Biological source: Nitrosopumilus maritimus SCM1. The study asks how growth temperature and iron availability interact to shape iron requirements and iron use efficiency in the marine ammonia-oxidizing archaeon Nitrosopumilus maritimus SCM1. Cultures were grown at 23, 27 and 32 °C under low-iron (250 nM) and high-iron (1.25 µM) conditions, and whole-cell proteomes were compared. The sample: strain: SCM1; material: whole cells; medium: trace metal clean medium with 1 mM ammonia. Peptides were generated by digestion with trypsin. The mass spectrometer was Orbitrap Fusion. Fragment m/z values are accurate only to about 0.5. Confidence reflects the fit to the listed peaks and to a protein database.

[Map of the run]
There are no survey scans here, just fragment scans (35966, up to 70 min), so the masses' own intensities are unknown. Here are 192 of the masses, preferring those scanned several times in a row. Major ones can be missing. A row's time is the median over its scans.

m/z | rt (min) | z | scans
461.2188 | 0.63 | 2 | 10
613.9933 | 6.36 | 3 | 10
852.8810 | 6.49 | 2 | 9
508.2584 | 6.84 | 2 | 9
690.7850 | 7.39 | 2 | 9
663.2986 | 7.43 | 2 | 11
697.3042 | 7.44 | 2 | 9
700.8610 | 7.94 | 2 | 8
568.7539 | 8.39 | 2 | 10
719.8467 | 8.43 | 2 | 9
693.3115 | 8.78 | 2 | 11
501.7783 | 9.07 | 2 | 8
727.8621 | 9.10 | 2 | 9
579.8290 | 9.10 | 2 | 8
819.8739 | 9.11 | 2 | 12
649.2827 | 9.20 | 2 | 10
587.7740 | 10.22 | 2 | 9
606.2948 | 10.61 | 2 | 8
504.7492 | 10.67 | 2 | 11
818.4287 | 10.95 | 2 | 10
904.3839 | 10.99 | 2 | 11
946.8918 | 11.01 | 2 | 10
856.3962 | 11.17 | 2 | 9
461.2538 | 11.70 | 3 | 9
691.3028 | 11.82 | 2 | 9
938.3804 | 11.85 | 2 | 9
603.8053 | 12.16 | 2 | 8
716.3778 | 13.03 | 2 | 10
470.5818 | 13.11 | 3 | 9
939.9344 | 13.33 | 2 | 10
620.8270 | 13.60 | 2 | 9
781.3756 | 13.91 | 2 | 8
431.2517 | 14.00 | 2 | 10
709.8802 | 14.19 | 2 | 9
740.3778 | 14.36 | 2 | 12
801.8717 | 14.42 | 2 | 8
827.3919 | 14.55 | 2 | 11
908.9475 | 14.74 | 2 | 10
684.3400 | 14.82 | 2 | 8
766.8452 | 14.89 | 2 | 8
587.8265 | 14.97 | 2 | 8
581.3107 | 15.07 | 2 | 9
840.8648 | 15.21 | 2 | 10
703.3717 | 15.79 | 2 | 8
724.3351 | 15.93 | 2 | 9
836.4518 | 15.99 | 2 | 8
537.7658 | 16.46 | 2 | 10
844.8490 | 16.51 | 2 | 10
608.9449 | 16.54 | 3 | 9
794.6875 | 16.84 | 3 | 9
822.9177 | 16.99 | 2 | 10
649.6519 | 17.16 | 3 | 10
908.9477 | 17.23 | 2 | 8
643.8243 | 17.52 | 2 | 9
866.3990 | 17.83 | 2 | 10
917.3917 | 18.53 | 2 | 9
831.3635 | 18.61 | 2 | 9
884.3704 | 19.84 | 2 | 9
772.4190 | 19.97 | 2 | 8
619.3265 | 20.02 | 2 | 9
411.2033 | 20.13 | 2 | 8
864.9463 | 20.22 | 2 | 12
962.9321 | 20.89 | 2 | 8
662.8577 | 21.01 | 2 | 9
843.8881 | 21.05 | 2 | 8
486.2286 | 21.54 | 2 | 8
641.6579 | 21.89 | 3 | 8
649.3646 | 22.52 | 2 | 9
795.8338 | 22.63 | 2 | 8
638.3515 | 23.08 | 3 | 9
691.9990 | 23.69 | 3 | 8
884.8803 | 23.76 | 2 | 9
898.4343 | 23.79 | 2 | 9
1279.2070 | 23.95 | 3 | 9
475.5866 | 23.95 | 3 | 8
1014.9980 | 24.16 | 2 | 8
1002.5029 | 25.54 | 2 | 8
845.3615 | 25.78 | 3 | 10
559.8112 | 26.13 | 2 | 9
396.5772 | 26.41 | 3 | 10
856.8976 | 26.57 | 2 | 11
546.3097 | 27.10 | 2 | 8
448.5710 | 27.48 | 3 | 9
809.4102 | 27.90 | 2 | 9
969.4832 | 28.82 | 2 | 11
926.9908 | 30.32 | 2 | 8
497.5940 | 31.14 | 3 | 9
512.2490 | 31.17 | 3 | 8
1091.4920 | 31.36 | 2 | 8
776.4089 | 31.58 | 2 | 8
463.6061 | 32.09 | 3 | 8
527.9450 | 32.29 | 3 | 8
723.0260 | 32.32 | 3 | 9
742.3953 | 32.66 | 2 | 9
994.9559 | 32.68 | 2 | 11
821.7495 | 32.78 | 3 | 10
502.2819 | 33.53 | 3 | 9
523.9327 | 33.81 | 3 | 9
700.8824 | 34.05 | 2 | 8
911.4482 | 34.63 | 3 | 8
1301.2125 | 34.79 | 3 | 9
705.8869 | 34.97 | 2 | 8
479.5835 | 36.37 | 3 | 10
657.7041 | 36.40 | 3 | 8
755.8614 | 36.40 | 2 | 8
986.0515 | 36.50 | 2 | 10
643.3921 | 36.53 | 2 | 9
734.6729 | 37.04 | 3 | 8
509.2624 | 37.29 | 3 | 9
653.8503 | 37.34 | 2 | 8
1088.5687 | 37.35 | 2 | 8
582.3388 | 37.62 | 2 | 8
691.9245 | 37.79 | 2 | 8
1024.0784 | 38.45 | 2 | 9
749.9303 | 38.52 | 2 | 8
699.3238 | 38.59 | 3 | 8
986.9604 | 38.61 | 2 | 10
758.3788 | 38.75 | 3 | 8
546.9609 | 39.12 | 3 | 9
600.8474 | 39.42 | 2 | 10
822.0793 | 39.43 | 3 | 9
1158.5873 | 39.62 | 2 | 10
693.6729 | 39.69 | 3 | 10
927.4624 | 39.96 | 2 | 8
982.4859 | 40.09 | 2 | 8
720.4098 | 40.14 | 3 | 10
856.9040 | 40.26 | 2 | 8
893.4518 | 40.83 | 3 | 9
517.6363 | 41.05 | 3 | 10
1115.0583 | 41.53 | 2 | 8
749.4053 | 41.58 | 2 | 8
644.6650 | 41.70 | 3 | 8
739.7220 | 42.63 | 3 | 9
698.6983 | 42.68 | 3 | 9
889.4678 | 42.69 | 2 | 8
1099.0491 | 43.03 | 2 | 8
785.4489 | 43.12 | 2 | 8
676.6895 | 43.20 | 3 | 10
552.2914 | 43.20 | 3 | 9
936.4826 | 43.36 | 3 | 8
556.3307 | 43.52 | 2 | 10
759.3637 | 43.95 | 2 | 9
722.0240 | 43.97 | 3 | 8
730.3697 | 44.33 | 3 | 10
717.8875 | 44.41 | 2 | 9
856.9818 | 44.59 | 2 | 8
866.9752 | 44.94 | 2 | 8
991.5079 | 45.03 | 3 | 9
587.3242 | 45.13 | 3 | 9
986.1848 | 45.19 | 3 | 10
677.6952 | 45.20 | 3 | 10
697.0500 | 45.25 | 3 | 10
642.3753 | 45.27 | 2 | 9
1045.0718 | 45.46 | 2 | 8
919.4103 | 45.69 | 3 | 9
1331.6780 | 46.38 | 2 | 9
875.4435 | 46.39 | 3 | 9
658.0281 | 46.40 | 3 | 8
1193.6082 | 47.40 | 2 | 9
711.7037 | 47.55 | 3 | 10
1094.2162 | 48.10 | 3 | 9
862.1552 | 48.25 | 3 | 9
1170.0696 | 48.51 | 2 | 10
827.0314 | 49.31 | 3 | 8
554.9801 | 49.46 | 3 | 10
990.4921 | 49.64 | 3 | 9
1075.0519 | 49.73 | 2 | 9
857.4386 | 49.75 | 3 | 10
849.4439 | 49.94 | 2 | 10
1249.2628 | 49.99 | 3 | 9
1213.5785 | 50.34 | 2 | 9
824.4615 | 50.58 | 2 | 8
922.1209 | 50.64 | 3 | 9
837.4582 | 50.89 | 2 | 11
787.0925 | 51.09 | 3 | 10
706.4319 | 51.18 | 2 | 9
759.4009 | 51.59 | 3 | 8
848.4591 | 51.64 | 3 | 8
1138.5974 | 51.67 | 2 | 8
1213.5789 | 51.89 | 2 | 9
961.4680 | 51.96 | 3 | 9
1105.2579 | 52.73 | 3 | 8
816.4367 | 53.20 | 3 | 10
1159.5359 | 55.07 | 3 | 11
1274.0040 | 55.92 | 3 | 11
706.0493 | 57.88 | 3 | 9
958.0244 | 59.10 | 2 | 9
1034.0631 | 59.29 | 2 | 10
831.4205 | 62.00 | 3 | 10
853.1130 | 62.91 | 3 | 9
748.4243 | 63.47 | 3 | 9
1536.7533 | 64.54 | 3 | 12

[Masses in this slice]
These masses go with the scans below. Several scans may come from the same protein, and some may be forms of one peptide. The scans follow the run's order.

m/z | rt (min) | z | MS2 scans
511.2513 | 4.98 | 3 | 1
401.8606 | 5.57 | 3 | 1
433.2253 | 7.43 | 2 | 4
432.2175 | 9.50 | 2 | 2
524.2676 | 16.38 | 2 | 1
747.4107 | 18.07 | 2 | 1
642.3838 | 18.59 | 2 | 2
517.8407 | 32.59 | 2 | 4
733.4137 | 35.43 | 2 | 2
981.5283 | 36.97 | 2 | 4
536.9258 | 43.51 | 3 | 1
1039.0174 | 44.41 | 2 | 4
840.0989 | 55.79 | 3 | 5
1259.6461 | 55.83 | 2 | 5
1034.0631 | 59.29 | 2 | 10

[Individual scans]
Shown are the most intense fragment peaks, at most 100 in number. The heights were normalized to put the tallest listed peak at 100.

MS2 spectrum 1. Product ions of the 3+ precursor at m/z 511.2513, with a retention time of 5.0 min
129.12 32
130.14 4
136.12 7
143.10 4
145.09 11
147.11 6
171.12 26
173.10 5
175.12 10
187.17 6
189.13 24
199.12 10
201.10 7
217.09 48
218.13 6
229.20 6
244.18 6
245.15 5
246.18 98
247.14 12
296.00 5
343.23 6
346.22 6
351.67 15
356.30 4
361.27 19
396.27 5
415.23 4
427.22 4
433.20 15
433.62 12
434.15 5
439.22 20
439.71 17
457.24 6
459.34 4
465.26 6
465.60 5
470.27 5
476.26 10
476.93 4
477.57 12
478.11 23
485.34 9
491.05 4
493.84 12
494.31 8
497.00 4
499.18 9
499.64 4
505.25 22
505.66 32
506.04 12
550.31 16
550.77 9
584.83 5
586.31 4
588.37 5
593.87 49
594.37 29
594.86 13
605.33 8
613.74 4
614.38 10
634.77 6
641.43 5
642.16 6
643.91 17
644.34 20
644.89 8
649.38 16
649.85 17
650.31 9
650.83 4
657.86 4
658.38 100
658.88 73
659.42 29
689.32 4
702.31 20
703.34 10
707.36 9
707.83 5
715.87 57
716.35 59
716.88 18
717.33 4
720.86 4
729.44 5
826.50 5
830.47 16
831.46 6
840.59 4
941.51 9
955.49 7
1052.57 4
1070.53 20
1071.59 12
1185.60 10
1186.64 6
Marked peaks:
| m/z | ion |
|---|---|
| 175.12 | y1 |
| 189.13 | a2 |
| 199.12 | b2-H2O |
| 217.09 | b2 |
| 229.20 | y2-NH3 |
| 246.18 | y2 |
| 346.22 | b3 |
| 351.67 | y6^2+ or b6^2+ |
| 361.27 | y3 |
| 433.20 | b4 |
| 476.26 | y4 |
| 493.84 | y8^2+ |
| 505.66 | precursor-H2O^3+ |
| 550.31 | y9^2+ |
| 586.31 | b10^2+ |
| 593.87 | y10^2+ |
| 605.33 | y5 |
| 643.91 | b11^2+ |
| 649.38 | y11-H2O^2+ |
| 658.38 | y11^2+ |
| 702.31 | y6 or b6 |
| 715.87 | y12^2+ |
| 830.47 | y7 or b7 |
Top hit: TDESIRKPEDDAR
Probability correct: 99%
Source protein: Transcription termination factor FttA (fttA, A9A2U6)

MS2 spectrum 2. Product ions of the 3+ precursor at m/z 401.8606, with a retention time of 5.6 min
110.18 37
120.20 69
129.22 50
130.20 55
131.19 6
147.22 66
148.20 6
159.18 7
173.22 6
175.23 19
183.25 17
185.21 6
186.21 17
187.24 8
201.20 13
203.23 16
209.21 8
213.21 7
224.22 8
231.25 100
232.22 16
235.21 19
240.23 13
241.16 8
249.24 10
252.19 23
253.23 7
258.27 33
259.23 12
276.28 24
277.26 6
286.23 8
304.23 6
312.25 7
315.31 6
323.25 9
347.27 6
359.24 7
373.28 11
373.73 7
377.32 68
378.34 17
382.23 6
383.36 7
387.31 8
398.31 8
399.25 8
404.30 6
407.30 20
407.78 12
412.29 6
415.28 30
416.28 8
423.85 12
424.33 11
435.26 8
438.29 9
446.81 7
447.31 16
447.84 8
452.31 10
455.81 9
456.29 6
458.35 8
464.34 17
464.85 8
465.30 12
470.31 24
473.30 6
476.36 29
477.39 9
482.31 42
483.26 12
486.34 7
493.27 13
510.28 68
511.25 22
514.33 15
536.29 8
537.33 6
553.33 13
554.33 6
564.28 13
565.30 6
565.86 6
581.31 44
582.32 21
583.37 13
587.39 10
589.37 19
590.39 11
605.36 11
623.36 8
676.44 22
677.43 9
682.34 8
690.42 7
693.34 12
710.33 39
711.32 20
Marked peaks:
| m/z | ion |
|---|---|
| 110.18 | Imm-H |
| 120.20 | Imm-F |
| 129.22 | y1-H2O |
| 147.22 | y1 |
| 249.24 | a2 |
| 258.27 | y2-H2O |
| 276.28 | y2 |
| 373.28 | b3-H2O |
| 377.32 | y3 |
| 378.34 | y3 iso1 |
| 407.30 | y7^2+ |
| 458.35 | y4-H2O |
| 464.34 | y8^2+ |
| 476.36 | y4 |
| 477.39 | y4 iso1 |
| 510.28 | b4-H2O |
| 581.31 | b5-H2O |
| 582.32 | b5-H2O iso1 |
| 605.36 | y5 |
| 676.44 | y6 |
| 677.43 | y6 iso1 |
| 710.33 | b6-H2O |
| 711.32 | b6-H2O iso1 |
Top hit: EFNHAEVTEK
Probability correct: 99%
Source protein: Transcription termination factor FttA (fttA, A9A2U6)

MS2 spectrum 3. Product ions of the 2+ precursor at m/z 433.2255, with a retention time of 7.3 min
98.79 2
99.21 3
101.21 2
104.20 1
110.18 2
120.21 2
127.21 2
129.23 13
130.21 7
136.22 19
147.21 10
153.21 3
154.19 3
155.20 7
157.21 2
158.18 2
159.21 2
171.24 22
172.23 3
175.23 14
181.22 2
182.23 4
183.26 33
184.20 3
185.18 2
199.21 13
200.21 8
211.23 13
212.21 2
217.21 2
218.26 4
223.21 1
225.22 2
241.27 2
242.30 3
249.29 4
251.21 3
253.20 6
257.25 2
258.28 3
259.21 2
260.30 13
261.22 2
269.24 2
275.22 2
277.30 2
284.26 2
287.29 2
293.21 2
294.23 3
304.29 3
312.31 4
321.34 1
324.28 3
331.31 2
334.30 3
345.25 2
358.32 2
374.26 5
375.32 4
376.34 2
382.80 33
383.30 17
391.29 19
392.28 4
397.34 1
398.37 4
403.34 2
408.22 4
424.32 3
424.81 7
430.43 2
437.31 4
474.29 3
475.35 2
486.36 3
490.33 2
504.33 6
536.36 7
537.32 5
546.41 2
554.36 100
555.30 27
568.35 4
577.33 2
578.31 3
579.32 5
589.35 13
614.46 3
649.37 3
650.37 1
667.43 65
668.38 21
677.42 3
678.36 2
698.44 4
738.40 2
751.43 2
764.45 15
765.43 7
Marked peaks:
| m/z | ion |
|---|---|
| 136.22 | Imm-Y |
| 158.18 | y1-NH3 |
| 171.24 | a2 |
| 175.23 | y1 |
| 181.22 | b2-H2O |
| 199.21 | b2 |
| 284.26 | a3 |
| 294.23 | b3-H2O |
| 304.29 | y2 |
| 312.31 | b3 |
| 382.80 | y6^2+ |
| 391.29 | y3 |
| 392.28 | y3 iso1 |
| 475.35 | b4 |
| 536.36 | y4-H2O |
| 554.36 | y4 |
| 555.30 | y4 iso1 |
| 649.37 | y5-H2O |
| 667.43 | y5 |
| 668.38 | y5 iso1 |
| 764.45 | y6 |
| 765.43 | y6 iso1 |
Top hit: TPIYSER
Probability correct: 99%
Source protein: Transcription termination factor FttA (fttA, A9A2U6)

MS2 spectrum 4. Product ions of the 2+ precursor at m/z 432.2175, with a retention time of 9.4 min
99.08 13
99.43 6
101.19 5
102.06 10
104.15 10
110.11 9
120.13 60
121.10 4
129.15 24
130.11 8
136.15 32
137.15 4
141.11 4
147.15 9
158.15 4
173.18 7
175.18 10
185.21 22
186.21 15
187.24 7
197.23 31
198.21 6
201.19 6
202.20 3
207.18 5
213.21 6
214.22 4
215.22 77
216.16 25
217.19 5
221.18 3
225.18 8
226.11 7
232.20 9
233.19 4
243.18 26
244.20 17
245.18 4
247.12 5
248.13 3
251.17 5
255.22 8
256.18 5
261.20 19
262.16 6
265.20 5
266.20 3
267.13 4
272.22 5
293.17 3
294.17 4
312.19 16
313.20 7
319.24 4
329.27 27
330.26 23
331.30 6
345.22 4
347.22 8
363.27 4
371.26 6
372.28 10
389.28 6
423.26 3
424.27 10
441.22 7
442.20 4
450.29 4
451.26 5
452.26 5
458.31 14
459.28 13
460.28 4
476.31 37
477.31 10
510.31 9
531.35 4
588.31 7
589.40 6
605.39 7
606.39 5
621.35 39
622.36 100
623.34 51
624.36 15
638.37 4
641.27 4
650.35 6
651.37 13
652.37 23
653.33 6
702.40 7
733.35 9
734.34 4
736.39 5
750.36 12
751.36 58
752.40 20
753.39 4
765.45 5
Marked peaks:
| m/z | ion |
|---|---|
| 136.15 | Imm-Y |
| 158.15 | y1-NH3 |
| 175.18 | y1 |
| 215.22 | a2 |
| 225.18 | b2-H2O |
| 243.18 | b2 |
| 255.22 | y2-NH3 |
| 272.22 | y2 |
| 312.19 | y3-NH3 |
| 329.27 | y3 |
| 458.31 | y4 |
| 621.35 | y5 |
| 733.35 | y6-NH3 |
| 734.34 | y6-NH3 iso1 |
| 750.36 | y6 |
Top hit: IEYEGPR
Probability correct: 99%
Source protein: Transcription termination factor FttA (fttA, A9A2U6)

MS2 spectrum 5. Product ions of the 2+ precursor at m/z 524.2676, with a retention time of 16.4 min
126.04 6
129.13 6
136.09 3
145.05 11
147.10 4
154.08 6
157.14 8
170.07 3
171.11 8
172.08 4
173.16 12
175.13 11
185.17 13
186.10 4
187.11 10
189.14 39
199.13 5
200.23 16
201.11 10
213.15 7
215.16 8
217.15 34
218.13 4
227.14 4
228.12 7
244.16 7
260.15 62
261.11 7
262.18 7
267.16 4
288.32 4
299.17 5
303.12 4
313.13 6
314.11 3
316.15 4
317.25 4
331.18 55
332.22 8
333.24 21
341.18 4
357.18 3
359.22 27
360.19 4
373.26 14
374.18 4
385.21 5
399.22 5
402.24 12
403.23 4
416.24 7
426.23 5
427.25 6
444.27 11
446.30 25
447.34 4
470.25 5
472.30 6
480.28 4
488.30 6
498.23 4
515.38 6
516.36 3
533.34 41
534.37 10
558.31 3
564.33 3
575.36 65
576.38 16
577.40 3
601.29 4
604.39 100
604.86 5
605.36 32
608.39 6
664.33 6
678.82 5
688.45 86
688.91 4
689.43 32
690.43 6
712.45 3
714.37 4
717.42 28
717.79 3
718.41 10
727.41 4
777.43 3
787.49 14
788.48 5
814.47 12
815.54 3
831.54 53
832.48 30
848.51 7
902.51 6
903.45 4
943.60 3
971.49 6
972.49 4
Marked peaks:
| m/z | ion |
|---|---|
| 157.14 | y1-H2O |
| 175.13 | y1 |
| 189.14 | a2 |
| 199.13 | b2-H2O |
| 217.15 | b2 |
| 288.32 | y2 |
| 313.13 | b3-H2O |
| 331.18 | b3 |
| 359.22 | y6^2+ |
| 402.24 | y3 |
| 403.23 | y3 iso1 |
| 426.23 | b4-H2O |
| 427.25 | b4-NH3 |
| 444.27 | b4 |
| 498.23 | b5-NH3 |
| 533.34 | y4 |
| 534.37 | y4 iso1 |
| 604.39 | y5 |
| 717.42 | y6 |
| 814.47 | y7-NH3 |
| 815.54 | y7-NH3 iso1 |
| 831.54 | y7 |
| 832.48 | y7 iso1 |
Top hit: SENLAMNIR
Probability correct: 99%
Source protein: Transcription termination factor FttA (fttA, A9A2U6)

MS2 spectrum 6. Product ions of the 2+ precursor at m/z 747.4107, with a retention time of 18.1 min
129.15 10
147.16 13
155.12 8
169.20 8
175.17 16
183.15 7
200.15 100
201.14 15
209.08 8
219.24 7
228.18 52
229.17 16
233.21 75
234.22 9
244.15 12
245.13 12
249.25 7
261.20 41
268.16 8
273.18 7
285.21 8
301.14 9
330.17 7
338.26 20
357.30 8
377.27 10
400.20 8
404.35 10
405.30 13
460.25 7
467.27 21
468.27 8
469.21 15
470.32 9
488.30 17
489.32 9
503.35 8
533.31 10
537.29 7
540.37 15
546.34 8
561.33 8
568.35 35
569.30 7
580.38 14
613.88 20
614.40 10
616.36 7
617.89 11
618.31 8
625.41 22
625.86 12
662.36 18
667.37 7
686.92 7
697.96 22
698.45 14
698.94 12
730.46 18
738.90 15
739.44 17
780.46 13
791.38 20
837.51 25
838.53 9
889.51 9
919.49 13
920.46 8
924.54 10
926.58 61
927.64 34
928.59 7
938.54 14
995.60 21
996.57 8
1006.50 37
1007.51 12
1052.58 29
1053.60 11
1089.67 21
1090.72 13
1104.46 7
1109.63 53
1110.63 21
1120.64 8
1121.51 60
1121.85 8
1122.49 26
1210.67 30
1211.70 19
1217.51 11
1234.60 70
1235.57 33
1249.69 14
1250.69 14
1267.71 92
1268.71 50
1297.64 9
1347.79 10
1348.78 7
Marked peaks:
| m/z | ion |
|---|---|
| 129.15 | y1-H2O |
| 147.16 | y1 |
| 169.20 | a2 |
| 268.16 | b3 |
| 377.27 | a4 |
| 405.30 | b4 |
| 460.25 | y4 |
| 540.37 | a5 |
| 568.35 | b5 |
| 569.30 | b5 iso1 |
| 613.88 | y10^2+ |
| 697.96 | y12^2+ |
| 889.51 | b8-NH3 |
| 926.58 | y8 |
| 927.64 | y8 iso1 |
| 1089.67 | y9 |
| 1090.72 | y9 iso1 |
| 1234.60 | b11 |
| 1235.57 | b11 iso1 |
| 1297.64 | y11 |
| 1347.79 | b12 |
| 1348.78 | b12 iso1 |
Top hit: VPAHYPQIQEAIK
Probability correct: 90%
Source protein: Transcription termination factor FttA (fttA, A9A2U6)

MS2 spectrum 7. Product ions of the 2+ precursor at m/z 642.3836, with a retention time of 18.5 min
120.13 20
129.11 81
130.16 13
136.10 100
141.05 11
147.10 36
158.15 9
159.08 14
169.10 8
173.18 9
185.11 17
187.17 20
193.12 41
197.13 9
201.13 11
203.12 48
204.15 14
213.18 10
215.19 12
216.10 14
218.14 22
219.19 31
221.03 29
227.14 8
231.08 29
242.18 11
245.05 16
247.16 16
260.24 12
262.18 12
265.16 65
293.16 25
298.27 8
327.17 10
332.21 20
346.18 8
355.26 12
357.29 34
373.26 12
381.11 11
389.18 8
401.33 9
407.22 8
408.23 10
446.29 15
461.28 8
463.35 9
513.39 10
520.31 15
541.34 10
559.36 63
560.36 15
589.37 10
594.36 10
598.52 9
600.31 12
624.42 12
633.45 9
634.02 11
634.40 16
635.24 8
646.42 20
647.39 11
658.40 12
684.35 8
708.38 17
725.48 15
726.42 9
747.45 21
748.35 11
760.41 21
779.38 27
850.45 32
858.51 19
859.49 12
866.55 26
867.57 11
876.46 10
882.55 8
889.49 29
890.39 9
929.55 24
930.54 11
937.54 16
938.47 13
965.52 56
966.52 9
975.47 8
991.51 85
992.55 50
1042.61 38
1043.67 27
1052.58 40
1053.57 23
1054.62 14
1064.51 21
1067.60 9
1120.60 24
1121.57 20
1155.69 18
Marked peaks:
| m/z | ion |
|---|---|
| 129.11 | y1-H2O |
| 147.10 | y1 |
| 201.13 | y2-NH3 |
| 218.14 | y2 |
| 242.18 | b2 |
| 327.17 | a3 |
| 355.26 | b3 |
| 408.23 | b4-H2O |
| 513.39 | b5 |
| 541.34 | y5-H2O |
| 559.36 | y5 |
| 560.36 | y5 iso1 |
| 633.45 | precursor-H2O^2+ |
| 658.40 | y6 |
| 725.48 | b7 |
| 726.42 | b7 iso1 |
| 858.51 | y8 |
| 859.49 | y8 iso1 |
| 929.55 | y9 |
| 930.54 | y9 iso1 |
| 1042.61 | y10 |
| 1043.67 | y10 iso1 |
| 1120.60 | b11-NH3 |
| 1121.57 | b11-NH3 iso1 |
| 1155.69 | y11 |
Top hit: KIIASLVPEDAK
Probability correct: 99%
Source protein: Transcription termination factor FttA (fttA, A9A2U6)

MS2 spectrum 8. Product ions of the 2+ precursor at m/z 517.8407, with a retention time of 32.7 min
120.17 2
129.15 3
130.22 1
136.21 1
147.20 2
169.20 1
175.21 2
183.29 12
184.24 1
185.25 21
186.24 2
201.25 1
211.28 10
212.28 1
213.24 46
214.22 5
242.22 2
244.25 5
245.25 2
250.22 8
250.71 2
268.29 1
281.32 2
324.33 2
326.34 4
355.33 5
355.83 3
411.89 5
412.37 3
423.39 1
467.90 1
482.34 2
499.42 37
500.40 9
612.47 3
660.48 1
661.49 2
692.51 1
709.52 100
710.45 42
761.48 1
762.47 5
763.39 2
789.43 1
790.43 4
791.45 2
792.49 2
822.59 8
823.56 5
Marked peaks:
| m/z | ion |
|---|---|
| 175.21 | y1 |
| 185.25 | a2 |
| 213.24 | b2 |
| 250.22 | y5^2+ |
| 326.34 | b3 |
| 355.33 | y7^2+ |
| 411.89 | y8^2+ |
| 482.34 | y5-NH3 |
| 499.42 | y5 |
| 500.40 | y5 iso1 |
| 612.47 | y6 |
| 709.52 | y7 |
| 710.45 | y7 iso1 |
| 822.59 | y8 |
| 823.56 | y8 iso1 |
Top hit: VLIPIPAVGR
Probability correct: 99%
Source protein: Transcription termination factor FttA (fttA, A9A2U6)

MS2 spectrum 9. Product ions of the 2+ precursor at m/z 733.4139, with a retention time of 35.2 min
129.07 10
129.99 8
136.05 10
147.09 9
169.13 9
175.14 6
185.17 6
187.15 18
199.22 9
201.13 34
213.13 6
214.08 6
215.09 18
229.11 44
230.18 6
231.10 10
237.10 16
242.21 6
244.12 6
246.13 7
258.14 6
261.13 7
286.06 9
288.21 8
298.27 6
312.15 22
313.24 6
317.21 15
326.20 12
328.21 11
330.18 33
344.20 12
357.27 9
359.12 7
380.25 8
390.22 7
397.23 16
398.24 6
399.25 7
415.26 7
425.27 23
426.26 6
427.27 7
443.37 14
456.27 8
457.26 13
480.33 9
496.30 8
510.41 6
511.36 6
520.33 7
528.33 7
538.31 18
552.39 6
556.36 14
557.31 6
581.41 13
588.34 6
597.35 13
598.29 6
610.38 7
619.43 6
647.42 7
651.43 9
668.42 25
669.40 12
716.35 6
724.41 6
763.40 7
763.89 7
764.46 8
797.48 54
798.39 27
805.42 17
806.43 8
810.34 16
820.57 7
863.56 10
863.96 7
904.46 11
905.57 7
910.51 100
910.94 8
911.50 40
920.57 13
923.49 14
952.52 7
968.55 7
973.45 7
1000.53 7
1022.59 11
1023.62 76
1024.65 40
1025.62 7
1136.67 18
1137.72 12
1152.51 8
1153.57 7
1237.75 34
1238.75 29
Marked peaks:
| m/z | ion |
|---|---|
| 129.07 | y1-H2O |
| 136.05 | Imm-Y |
| 147.09 | y1 |
| 201.13 | a2 |
| 229.11 | b2 |
| 242.21 | y2-H2O |
| 312.15 | b3-H2O |
| 317.21 | y3 |
| 330.18 | b3 |
| 399.25 | y7^2+ |
| 415.26 | a4 |
| 425.27 | b4-H2O |
| 443.37 | b4 |
| 480.33 | y4 |
| 528.33 | a5 |
| 538.31 | b5-H2O |
| 556.36 | b5 |
| 557.31 | b5 iso1 |
| 581.41 | y5 |
| 619.43 | y11^2+ |
| 651.43 | b6-H2O |
| 668.42 | y6 |
| 724.41 | precursor-H2O^2+ |
| 797.48 | y7 |
| 910.51 | y8 |
| 968.55 | b9-H2O |
| 1023.62 | y9 |
| 1024.65 | y9 iso1 |
| 1136.67 | y10 |
| 1137.72 | y10 iso1 |
| 1237.75 | y11 |
| 1238.75 | y11 iso1 |
Top hit: VETLLIESTYGLK
Probability correct: 99%
Source protein: Transcription termination factor FttA (fttA, A9A2U6)

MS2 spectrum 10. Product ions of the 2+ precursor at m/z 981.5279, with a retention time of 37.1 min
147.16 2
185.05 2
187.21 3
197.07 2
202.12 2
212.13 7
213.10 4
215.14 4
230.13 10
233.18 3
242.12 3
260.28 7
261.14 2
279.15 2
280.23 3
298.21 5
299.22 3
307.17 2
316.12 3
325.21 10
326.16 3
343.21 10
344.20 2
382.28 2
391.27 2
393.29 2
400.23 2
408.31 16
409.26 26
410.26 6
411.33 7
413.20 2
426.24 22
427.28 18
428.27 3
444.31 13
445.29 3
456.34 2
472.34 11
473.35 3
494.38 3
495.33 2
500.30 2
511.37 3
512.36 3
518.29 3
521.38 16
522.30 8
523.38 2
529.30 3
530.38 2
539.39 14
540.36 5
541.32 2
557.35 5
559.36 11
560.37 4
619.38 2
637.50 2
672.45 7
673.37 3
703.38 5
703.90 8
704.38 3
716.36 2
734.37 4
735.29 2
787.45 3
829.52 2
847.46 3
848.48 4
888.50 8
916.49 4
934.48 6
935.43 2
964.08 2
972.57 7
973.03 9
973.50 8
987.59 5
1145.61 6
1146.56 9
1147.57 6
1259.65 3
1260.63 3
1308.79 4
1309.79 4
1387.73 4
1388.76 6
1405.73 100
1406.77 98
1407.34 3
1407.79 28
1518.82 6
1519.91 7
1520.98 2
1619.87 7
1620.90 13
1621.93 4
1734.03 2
Marked peaks:
| m/z | ion |
|---|---|
| 147.16 | y1 |
| 202.12 | a2 |
| 212.13 | b2-H2O |
| 230.13 | b2 |
| 242.12 | y2-H2O |
| 260.28 | y2 |
| 325.21 | b3-H2O |
| 343.21 | b3 |
| 426.24 | b4-H2O |
| 444.31 | b4 |
| 445.29 | b4 iso1 |
| 472.34 | y4 |
| 473.35 | y4 iso1 |
| 494.38 | y9^2+ |
| 529.30 | a5 |
| 539.39 | b5-H2O |
| 557.35 | b5 |
| 559.36 | y5 |
| 560.37 | y5 iso1 |
| 637.50 | b6-NH3 |
| 672.45 | y6 |
| 673.37 | y6 iso1 |
| 703.38 | y13^2+ |
| 787.45 | y7 |
| 888.50 | y8 |
| 972.57 | precursor-H2O^2+ |
| 987.59 | y9 |
| 1145.61 | y11 |
| 1308.79 | y12 |
| 1309.79 | y12 iso1 |
| 1387.73 | y13-H2O |
| 1388.76 | y13-NH3 |
| 1405.73 | y13 |
| 1406.77 | y13 iso1 |
| 1518.82 | y14 |
| 1619.87 | y15 |
Top hit: QTITLPYGTVTDISPDIK
Probability correct: 99%
Source protein: Transcription termination factor FttA (fttA, A9A2U6)

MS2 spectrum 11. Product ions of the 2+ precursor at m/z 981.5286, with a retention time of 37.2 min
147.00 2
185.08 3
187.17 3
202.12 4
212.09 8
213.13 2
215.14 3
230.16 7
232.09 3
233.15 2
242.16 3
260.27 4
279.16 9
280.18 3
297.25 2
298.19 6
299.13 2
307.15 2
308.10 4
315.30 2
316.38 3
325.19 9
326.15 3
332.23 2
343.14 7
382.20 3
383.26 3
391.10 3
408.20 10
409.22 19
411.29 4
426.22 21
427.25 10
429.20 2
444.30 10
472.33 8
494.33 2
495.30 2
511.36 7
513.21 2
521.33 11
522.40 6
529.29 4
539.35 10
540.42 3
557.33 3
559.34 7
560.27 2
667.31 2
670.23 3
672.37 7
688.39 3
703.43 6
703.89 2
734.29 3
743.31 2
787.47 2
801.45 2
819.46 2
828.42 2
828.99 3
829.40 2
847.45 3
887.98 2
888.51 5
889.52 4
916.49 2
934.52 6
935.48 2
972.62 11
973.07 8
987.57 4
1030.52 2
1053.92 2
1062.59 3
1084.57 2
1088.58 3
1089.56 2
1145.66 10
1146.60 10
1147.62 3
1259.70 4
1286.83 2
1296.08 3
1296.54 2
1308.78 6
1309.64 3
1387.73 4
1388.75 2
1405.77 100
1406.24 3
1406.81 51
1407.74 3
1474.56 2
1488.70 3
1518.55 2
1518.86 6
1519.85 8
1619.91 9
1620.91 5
Same precursor as scan 10 and at about the same time. Shared peaks include that scan's y8, y9, y11, y12, y13, y13^2+, y14 and y15.
Marked peaks:
| m/z | ion |
|---|---|
| 202.12 | a2 |
| 212.09 | b2-H2O |
| 230.16 | b2 |
| 242.16 | y2-H2O |
| 260.27 | y2 |
| 315.30 | a3 |
| 325.19 | b3-H2O |
| 343.14 | b3 |
| 426.22 | b4-H2O |
| 444.30 | b4 |
| 472.33 | y4 |
| 529.29 | a5 |
| 539.35 | b5-H2O |
| 557.33 | b5 |
| 559.34 | y5 |
| 560.27 | y5 iso1 |
| 672.37 | y6 |
| 703.43 | y13^2+ |
| 787.47 | y7 |
| 888.51 | y8 |
| 972.62 | precursor-H2O^2+ |
| 987.57 | y9 |
| 1088.58 | y10 |
| 1145.66 | y11 |
| 1308.78 | y12 |
| 1309.64 | y12 iso1 |
| 1387.73 | y13-H2O |
| 1405.77 | y13 |
| 1518.86 | y14 |
| 1619.91 | y15 |
| 1620.91 | y15 iso1 |
Top hit: QTITLPYGTVTDISPDIK
Probability correct: 99%
Source protein: Transcription termination factor FttA (fttA, A9A2U6)

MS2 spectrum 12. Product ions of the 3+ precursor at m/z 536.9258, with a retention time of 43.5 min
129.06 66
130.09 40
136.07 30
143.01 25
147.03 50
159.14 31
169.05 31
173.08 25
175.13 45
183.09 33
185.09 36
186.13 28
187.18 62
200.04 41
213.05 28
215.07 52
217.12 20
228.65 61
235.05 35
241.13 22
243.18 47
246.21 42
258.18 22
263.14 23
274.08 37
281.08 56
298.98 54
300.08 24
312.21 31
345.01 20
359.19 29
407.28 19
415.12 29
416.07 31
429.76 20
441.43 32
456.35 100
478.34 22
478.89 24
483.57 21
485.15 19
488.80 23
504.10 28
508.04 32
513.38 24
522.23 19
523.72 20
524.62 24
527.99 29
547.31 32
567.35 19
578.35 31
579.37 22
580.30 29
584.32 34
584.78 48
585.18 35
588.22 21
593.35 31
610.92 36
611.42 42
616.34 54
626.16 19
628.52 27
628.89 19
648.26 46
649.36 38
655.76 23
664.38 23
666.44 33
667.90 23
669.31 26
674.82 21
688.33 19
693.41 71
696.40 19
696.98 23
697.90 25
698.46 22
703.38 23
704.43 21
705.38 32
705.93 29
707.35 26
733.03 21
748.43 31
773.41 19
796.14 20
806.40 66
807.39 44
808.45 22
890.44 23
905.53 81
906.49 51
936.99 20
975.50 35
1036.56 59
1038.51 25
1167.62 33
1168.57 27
Marked peaks:
| m/z | ion |
|---|---|
| 129.06 | y1-H2O |
| 136.07 | Imm-Y |
| 147.03 | y1 |
| 200.04 | b2 |
| 441.43 | y3 |
| 578.35 | y4 |
| 584.32 | y9^2+ |
| 585.18 | b10^2+ |
| 666.44 | b11^2+ |
| 693.41 | y5 |
| 705.38 | y11^2+ |
| 806.40 | y6 |
| 807.39 | y6 iso1 |
| 905.53 | y7 |
| 906.49 | y7 iso1 |
| 1036.56 | y8 |
| 1167.62 | y9 |
Top hit: AQEIMMVIDHYMK
Probability correct: 99%
Source protein: Transcription termination factor FttA (fttA, A9A2U6)

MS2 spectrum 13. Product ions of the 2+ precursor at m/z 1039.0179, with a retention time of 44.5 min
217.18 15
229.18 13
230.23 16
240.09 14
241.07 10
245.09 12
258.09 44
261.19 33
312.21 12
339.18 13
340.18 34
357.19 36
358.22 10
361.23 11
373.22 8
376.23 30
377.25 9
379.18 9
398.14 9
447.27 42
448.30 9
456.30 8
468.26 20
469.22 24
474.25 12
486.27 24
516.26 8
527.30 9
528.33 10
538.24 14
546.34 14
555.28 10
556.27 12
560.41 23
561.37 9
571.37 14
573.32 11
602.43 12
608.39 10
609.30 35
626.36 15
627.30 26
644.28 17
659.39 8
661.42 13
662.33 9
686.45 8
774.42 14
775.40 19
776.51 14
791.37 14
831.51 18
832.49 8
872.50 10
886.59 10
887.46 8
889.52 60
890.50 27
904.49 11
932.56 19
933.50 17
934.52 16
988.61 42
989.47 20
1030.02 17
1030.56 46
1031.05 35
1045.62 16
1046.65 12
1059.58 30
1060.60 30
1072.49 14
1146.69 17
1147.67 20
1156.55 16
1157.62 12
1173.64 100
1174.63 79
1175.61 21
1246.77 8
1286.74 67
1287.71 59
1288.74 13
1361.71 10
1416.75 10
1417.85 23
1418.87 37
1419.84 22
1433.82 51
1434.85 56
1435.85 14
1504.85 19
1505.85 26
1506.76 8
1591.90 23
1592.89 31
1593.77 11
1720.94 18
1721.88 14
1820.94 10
Marked peaks:
| m/z | ion |
|---|---|
| 230.23 | a2 |
| 240.09 | b2-H2O |
| 258.09 | b2 |
| 261.19 | y3 |
| 339.18 | b3-H2O |
| 340.18 | b3-NH3 |
| 357.19 | b3 |
| 376.23 | y4 |
| 377.25 | y4 iso1 |
| 447.27 | y5 |
| 448.30 | y5 iso1 |
| 468.26 | b4-H2O |
| 469.22 | b4-NH3 |
| 486.27 | b4 |
| 555.28 | b5-H2O |
| 556.27 | b5-NH3 |
| 560.41 | y6 |
| 561.37 | y6 iso1 |
| 573.32 | b5 |
| 626.36 | b6-H2O |
| 627.30 | b6-NH3 |
| 644.28 | b6 |
| 661.42 | y7 |
| 774.42 | b7-NH3 |
| 775.40 | y8 |
| 791.37 | b7 |
| 872.50 | y9-NH3 |
| 889.52 | y9 |
| 890.50 | y9 iso1 |
| 904.49 | b8 |
| 988.61 | y10 |
| 989.47 | y10 iso1 |
| 1030.02 | precursor-H2O^2+ |
| 1059.58 | y11 |
| 1072.49 | b10-NH3 |
| 1173.64 | y12 |
| 1174.63 | y12 iso1 |
| 1286.74 | y13 |
| 1287.71 | y13 iso1 |
| 1416.75 | b13 |
| 1433.82 | y14 |
| 1434.85 | y14 iso1 |
| 1504.85 | y15 |
| 1591.90 | y16 |
| 1720.94 | y17 |
| 1721.88 | y17 iso1 |
Top hit: QEVESAFINAVNNTLADGGK
Probability correct: 99%
Source protein: Transcription termination factor FttA (fttA, A9A2U6)

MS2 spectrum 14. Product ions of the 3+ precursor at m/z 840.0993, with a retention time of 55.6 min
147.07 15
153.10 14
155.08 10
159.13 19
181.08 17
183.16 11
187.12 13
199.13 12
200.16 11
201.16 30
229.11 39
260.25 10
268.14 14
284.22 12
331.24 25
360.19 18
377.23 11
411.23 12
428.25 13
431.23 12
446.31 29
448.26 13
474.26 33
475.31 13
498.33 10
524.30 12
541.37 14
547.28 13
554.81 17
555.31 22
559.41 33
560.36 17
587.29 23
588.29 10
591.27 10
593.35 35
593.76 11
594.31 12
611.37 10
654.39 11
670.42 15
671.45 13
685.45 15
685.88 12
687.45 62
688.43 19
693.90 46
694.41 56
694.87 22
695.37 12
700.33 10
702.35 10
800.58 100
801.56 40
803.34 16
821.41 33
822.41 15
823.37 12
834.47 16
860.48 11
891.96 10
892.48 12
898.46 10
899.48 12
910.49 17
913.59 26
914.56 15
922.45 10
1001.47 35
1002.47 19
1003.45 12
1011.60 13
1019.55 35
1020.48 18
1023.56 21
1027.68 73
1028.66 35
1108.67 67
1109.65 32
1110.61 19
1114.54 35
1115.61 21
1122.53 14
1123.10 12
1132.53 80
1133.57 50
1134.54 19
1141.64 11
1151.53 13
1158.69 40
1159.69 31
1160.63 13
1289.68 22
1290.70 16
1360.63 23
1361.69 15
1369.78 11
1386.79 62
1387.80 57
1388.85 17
Marked peaks:
| m/z | ion |
|---|---|
| 147.07 | y1 |
| 155.08 | b2 |
| 260.25 | y2 |
| 268.14 | b3 |
| 331.24 | y3 |
| 431.23 | b4 |
| 446.31 | y4 |
| 541.37 | y5-H2O |
| 559.41 | y5 |
| 591.27 | b5 |
| 670.42 | y6-NH3 |
| 687.45 | y6 |
| 688.43 | y6 iso1 |
| 693.90 | y12^2+ |
| 800.58 | y7 |
| 801.56 | y7 iso1 |
| 803.34 | b14^2+ or b7-H2O |
| 821.41 | b7 |
| 822.41 | b7 iso1 |
| 834.47 | precursor-H2O^3+ |
| 913.59 | y8 |
| 914.56 | y8 iso1 |
| 1001.47 | b9-H2O |
| 1002.47 | b9-H2O iso1 |
| 1019.55 | b9 |
| 1020.48 | b9 iso1 |
| 1027.68 | y9 |
| 1028.66 | y9 iso1 |
| 1114.54 | b10-H2O |
| 1115.61 | b10-H2O iso1 |
| 1132.53 | b10 |
| 1133.57 | b10 iso1 |
| 1141.64 | y10-NH3 |
| 1158.69 | y10 |
| 1159.69 | y10 iso1 |
| 1289.68 | y11 |
| 1290.70 | y11 iso1 |
| 1360.63 | b12 |
| 1361.69 | b12 iso1 |
| 1369.78 | y12-NH3 |
| 1386.79 | y12 |
| 1387.80 | y12 iso1 |
Top hit: GPIYC[+57.0215]TEPTLPMMNLIQLDAIK
Probability correct: 99%
Source protein: Transcription termination factor FttA (fttA, A9A2U6)

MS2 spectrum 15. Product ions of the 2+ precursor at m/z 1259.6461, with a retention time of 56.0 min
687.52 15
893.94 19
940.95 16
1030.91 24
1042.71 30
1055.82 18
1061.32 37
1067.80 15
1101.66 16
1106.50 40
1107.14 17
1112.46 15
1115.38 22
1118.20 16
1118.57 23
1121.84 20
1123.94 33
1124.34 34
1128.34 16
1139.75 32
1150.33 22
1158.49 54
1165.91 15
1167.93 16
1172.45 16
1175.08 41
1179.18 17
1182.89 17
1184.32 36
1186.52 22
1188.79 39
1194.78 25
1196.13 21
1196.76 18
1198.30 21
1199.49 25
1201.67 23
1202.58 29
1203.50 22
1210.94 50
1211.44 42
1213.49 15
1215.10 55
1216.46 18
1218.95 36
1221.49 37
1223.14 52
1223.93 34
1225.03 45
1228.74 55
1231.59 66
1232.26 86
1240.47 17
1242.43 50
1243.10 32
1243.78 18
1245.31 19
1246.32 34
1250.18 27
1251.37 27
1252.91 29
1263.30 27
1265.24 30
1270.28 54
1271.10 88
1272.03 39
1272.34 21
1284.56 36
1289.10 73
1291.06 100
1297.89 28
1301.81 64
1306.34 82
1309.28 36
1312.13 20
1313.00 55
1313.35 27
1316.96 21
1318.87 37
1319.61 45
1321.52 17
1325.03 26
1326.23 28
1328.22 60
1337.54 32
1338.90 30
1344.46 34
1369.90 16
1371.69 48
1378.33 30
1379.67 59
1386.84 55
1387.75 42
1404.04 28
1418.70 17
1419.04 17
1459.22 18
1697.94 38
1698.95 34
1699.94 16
The same neutral mass as scan 14, in a different charge state and at about the same time. The peaks in common include scan 14's y6, y10 and y12.
Marked peaks:
| m/z | ion |
|---|---|
| 687.52 | y6 |
| 1158.49 | y10 |
| 1182.89 | y20^2+ |
| 1386.84 | y12 |
| 1387.75 | y12 iso1 |
| 1697.94 | y15 |
| 1698.95 | y15 iso1 |
Top hit: GPIYC[+57.0215]TEPTLPMMNLIQLDAIK
Probability correct: 90%
Source protein: Transcription termination factor FttA (fttA, A9A2U6)

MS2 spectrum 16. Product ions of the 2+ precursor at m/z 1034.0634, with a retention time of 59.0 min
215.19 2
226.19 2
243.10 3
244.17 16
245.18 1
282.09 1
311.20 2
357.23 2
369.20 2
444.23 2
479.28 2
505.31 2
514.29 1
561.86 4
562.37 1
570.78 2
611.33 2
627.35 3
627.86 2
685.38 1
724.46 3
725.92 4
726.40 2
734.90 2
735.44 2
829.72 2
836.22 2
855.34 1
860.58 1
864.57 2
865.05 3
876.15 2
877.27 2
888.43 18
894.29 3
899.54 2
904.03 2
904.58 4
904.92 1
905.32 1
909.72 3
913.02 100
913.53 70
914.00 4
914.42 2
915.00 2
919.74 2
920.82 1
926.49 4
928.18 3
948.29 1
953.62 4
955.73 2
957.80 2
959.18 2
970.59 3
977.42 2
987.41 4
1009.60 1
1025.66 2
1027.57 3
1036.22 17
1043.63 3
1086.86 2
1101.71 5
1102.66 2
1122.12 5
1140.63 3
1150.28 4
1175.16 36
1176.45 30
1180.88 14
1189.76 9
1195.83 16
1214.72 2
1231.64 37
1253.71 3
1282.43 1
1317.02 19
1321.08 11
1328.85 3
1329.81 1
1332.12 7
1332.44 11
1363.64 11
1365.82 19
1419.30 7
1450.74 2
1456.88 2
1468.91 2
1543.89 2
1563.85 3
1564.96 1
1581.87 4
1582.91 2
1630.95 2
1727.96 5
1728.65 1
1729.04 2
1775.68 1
Marked peaks:
| m/z | ion |
|---|---|
| 243.10 | b2 |
| 244.17 | y2 |
| 836.22 | b8-NH3 |
| 899.54 | y8 |
| 913.02 | y17^2+ |
| 953.62 | y9-NH3 |
| 970.59 | y9 |
| 1101.71 | y10 |
| 1102.66 | y10 iso1 |
| 1140.63 | a11 |
| 1214.72 | y11 |
| 1328.85 | y12 |
| 1329.81 | y12 iso1 |
| 1365.82 | b13-NH3 |
| 1727.96 | y16 |
Top hit: ELPPSSQNIMATILQSIPK
Probability correct: 99%
Source protein: Transcription termination factor FttA (fttA, A9A2U6)

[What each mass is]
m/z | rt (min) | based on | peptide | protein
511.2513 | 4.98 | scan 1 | TDESIRKPEDDAR | fttA
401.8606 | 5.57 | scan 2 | EFNHAEVTEK | fttA
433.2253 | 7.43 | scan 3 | TPIYSER | fttA
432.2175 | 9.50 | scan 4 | IEYEGPR | fttA
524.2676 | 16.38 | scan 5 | SENLAMNIR | fttA
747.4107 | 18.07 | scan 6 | VPAHYPQIQEAIK | fttA
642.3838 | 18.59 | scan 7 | KIIASLVPEDAK | fttA
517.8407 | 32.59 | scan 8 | VLIPIPAVGR | fttA
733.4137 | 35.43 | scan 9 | VETLLIESTYGLK | fttA
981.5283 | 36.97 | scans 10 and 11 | QTITLPYGTVTDISPDIK | fttA
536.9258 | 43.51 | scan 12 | AQEIMMVIDHYMK | fttA
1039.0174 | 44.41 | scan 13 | QEVESAFINAVNNTLADGGK | fttA
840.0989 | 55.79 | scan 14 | GPIYC[+57.0215]TEPTLPMMNLIQLDAIK | fttA
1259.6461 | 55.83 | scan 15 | GPIYC[+57.0215]TEPTLPMMNLIQLDAIK | fttA
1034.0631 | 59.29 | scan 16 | ELPPSSQNIMATILQSIPK | fttA

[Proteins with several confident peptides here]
- Scans 1, 2, 3, 4, 5, 6, 7, 8, 9, 10, 11, 12, 13, 14, 15 and 16: 14 peptides of Transcription termination factor FttA (fttA, A9A2U6). These scans cover residues 9-27, 34-40, 73-97, 126-135, 270-291, 299-305, 313-330, 380-392, 400-442, 619-627 and 632-644 of its 646 residues.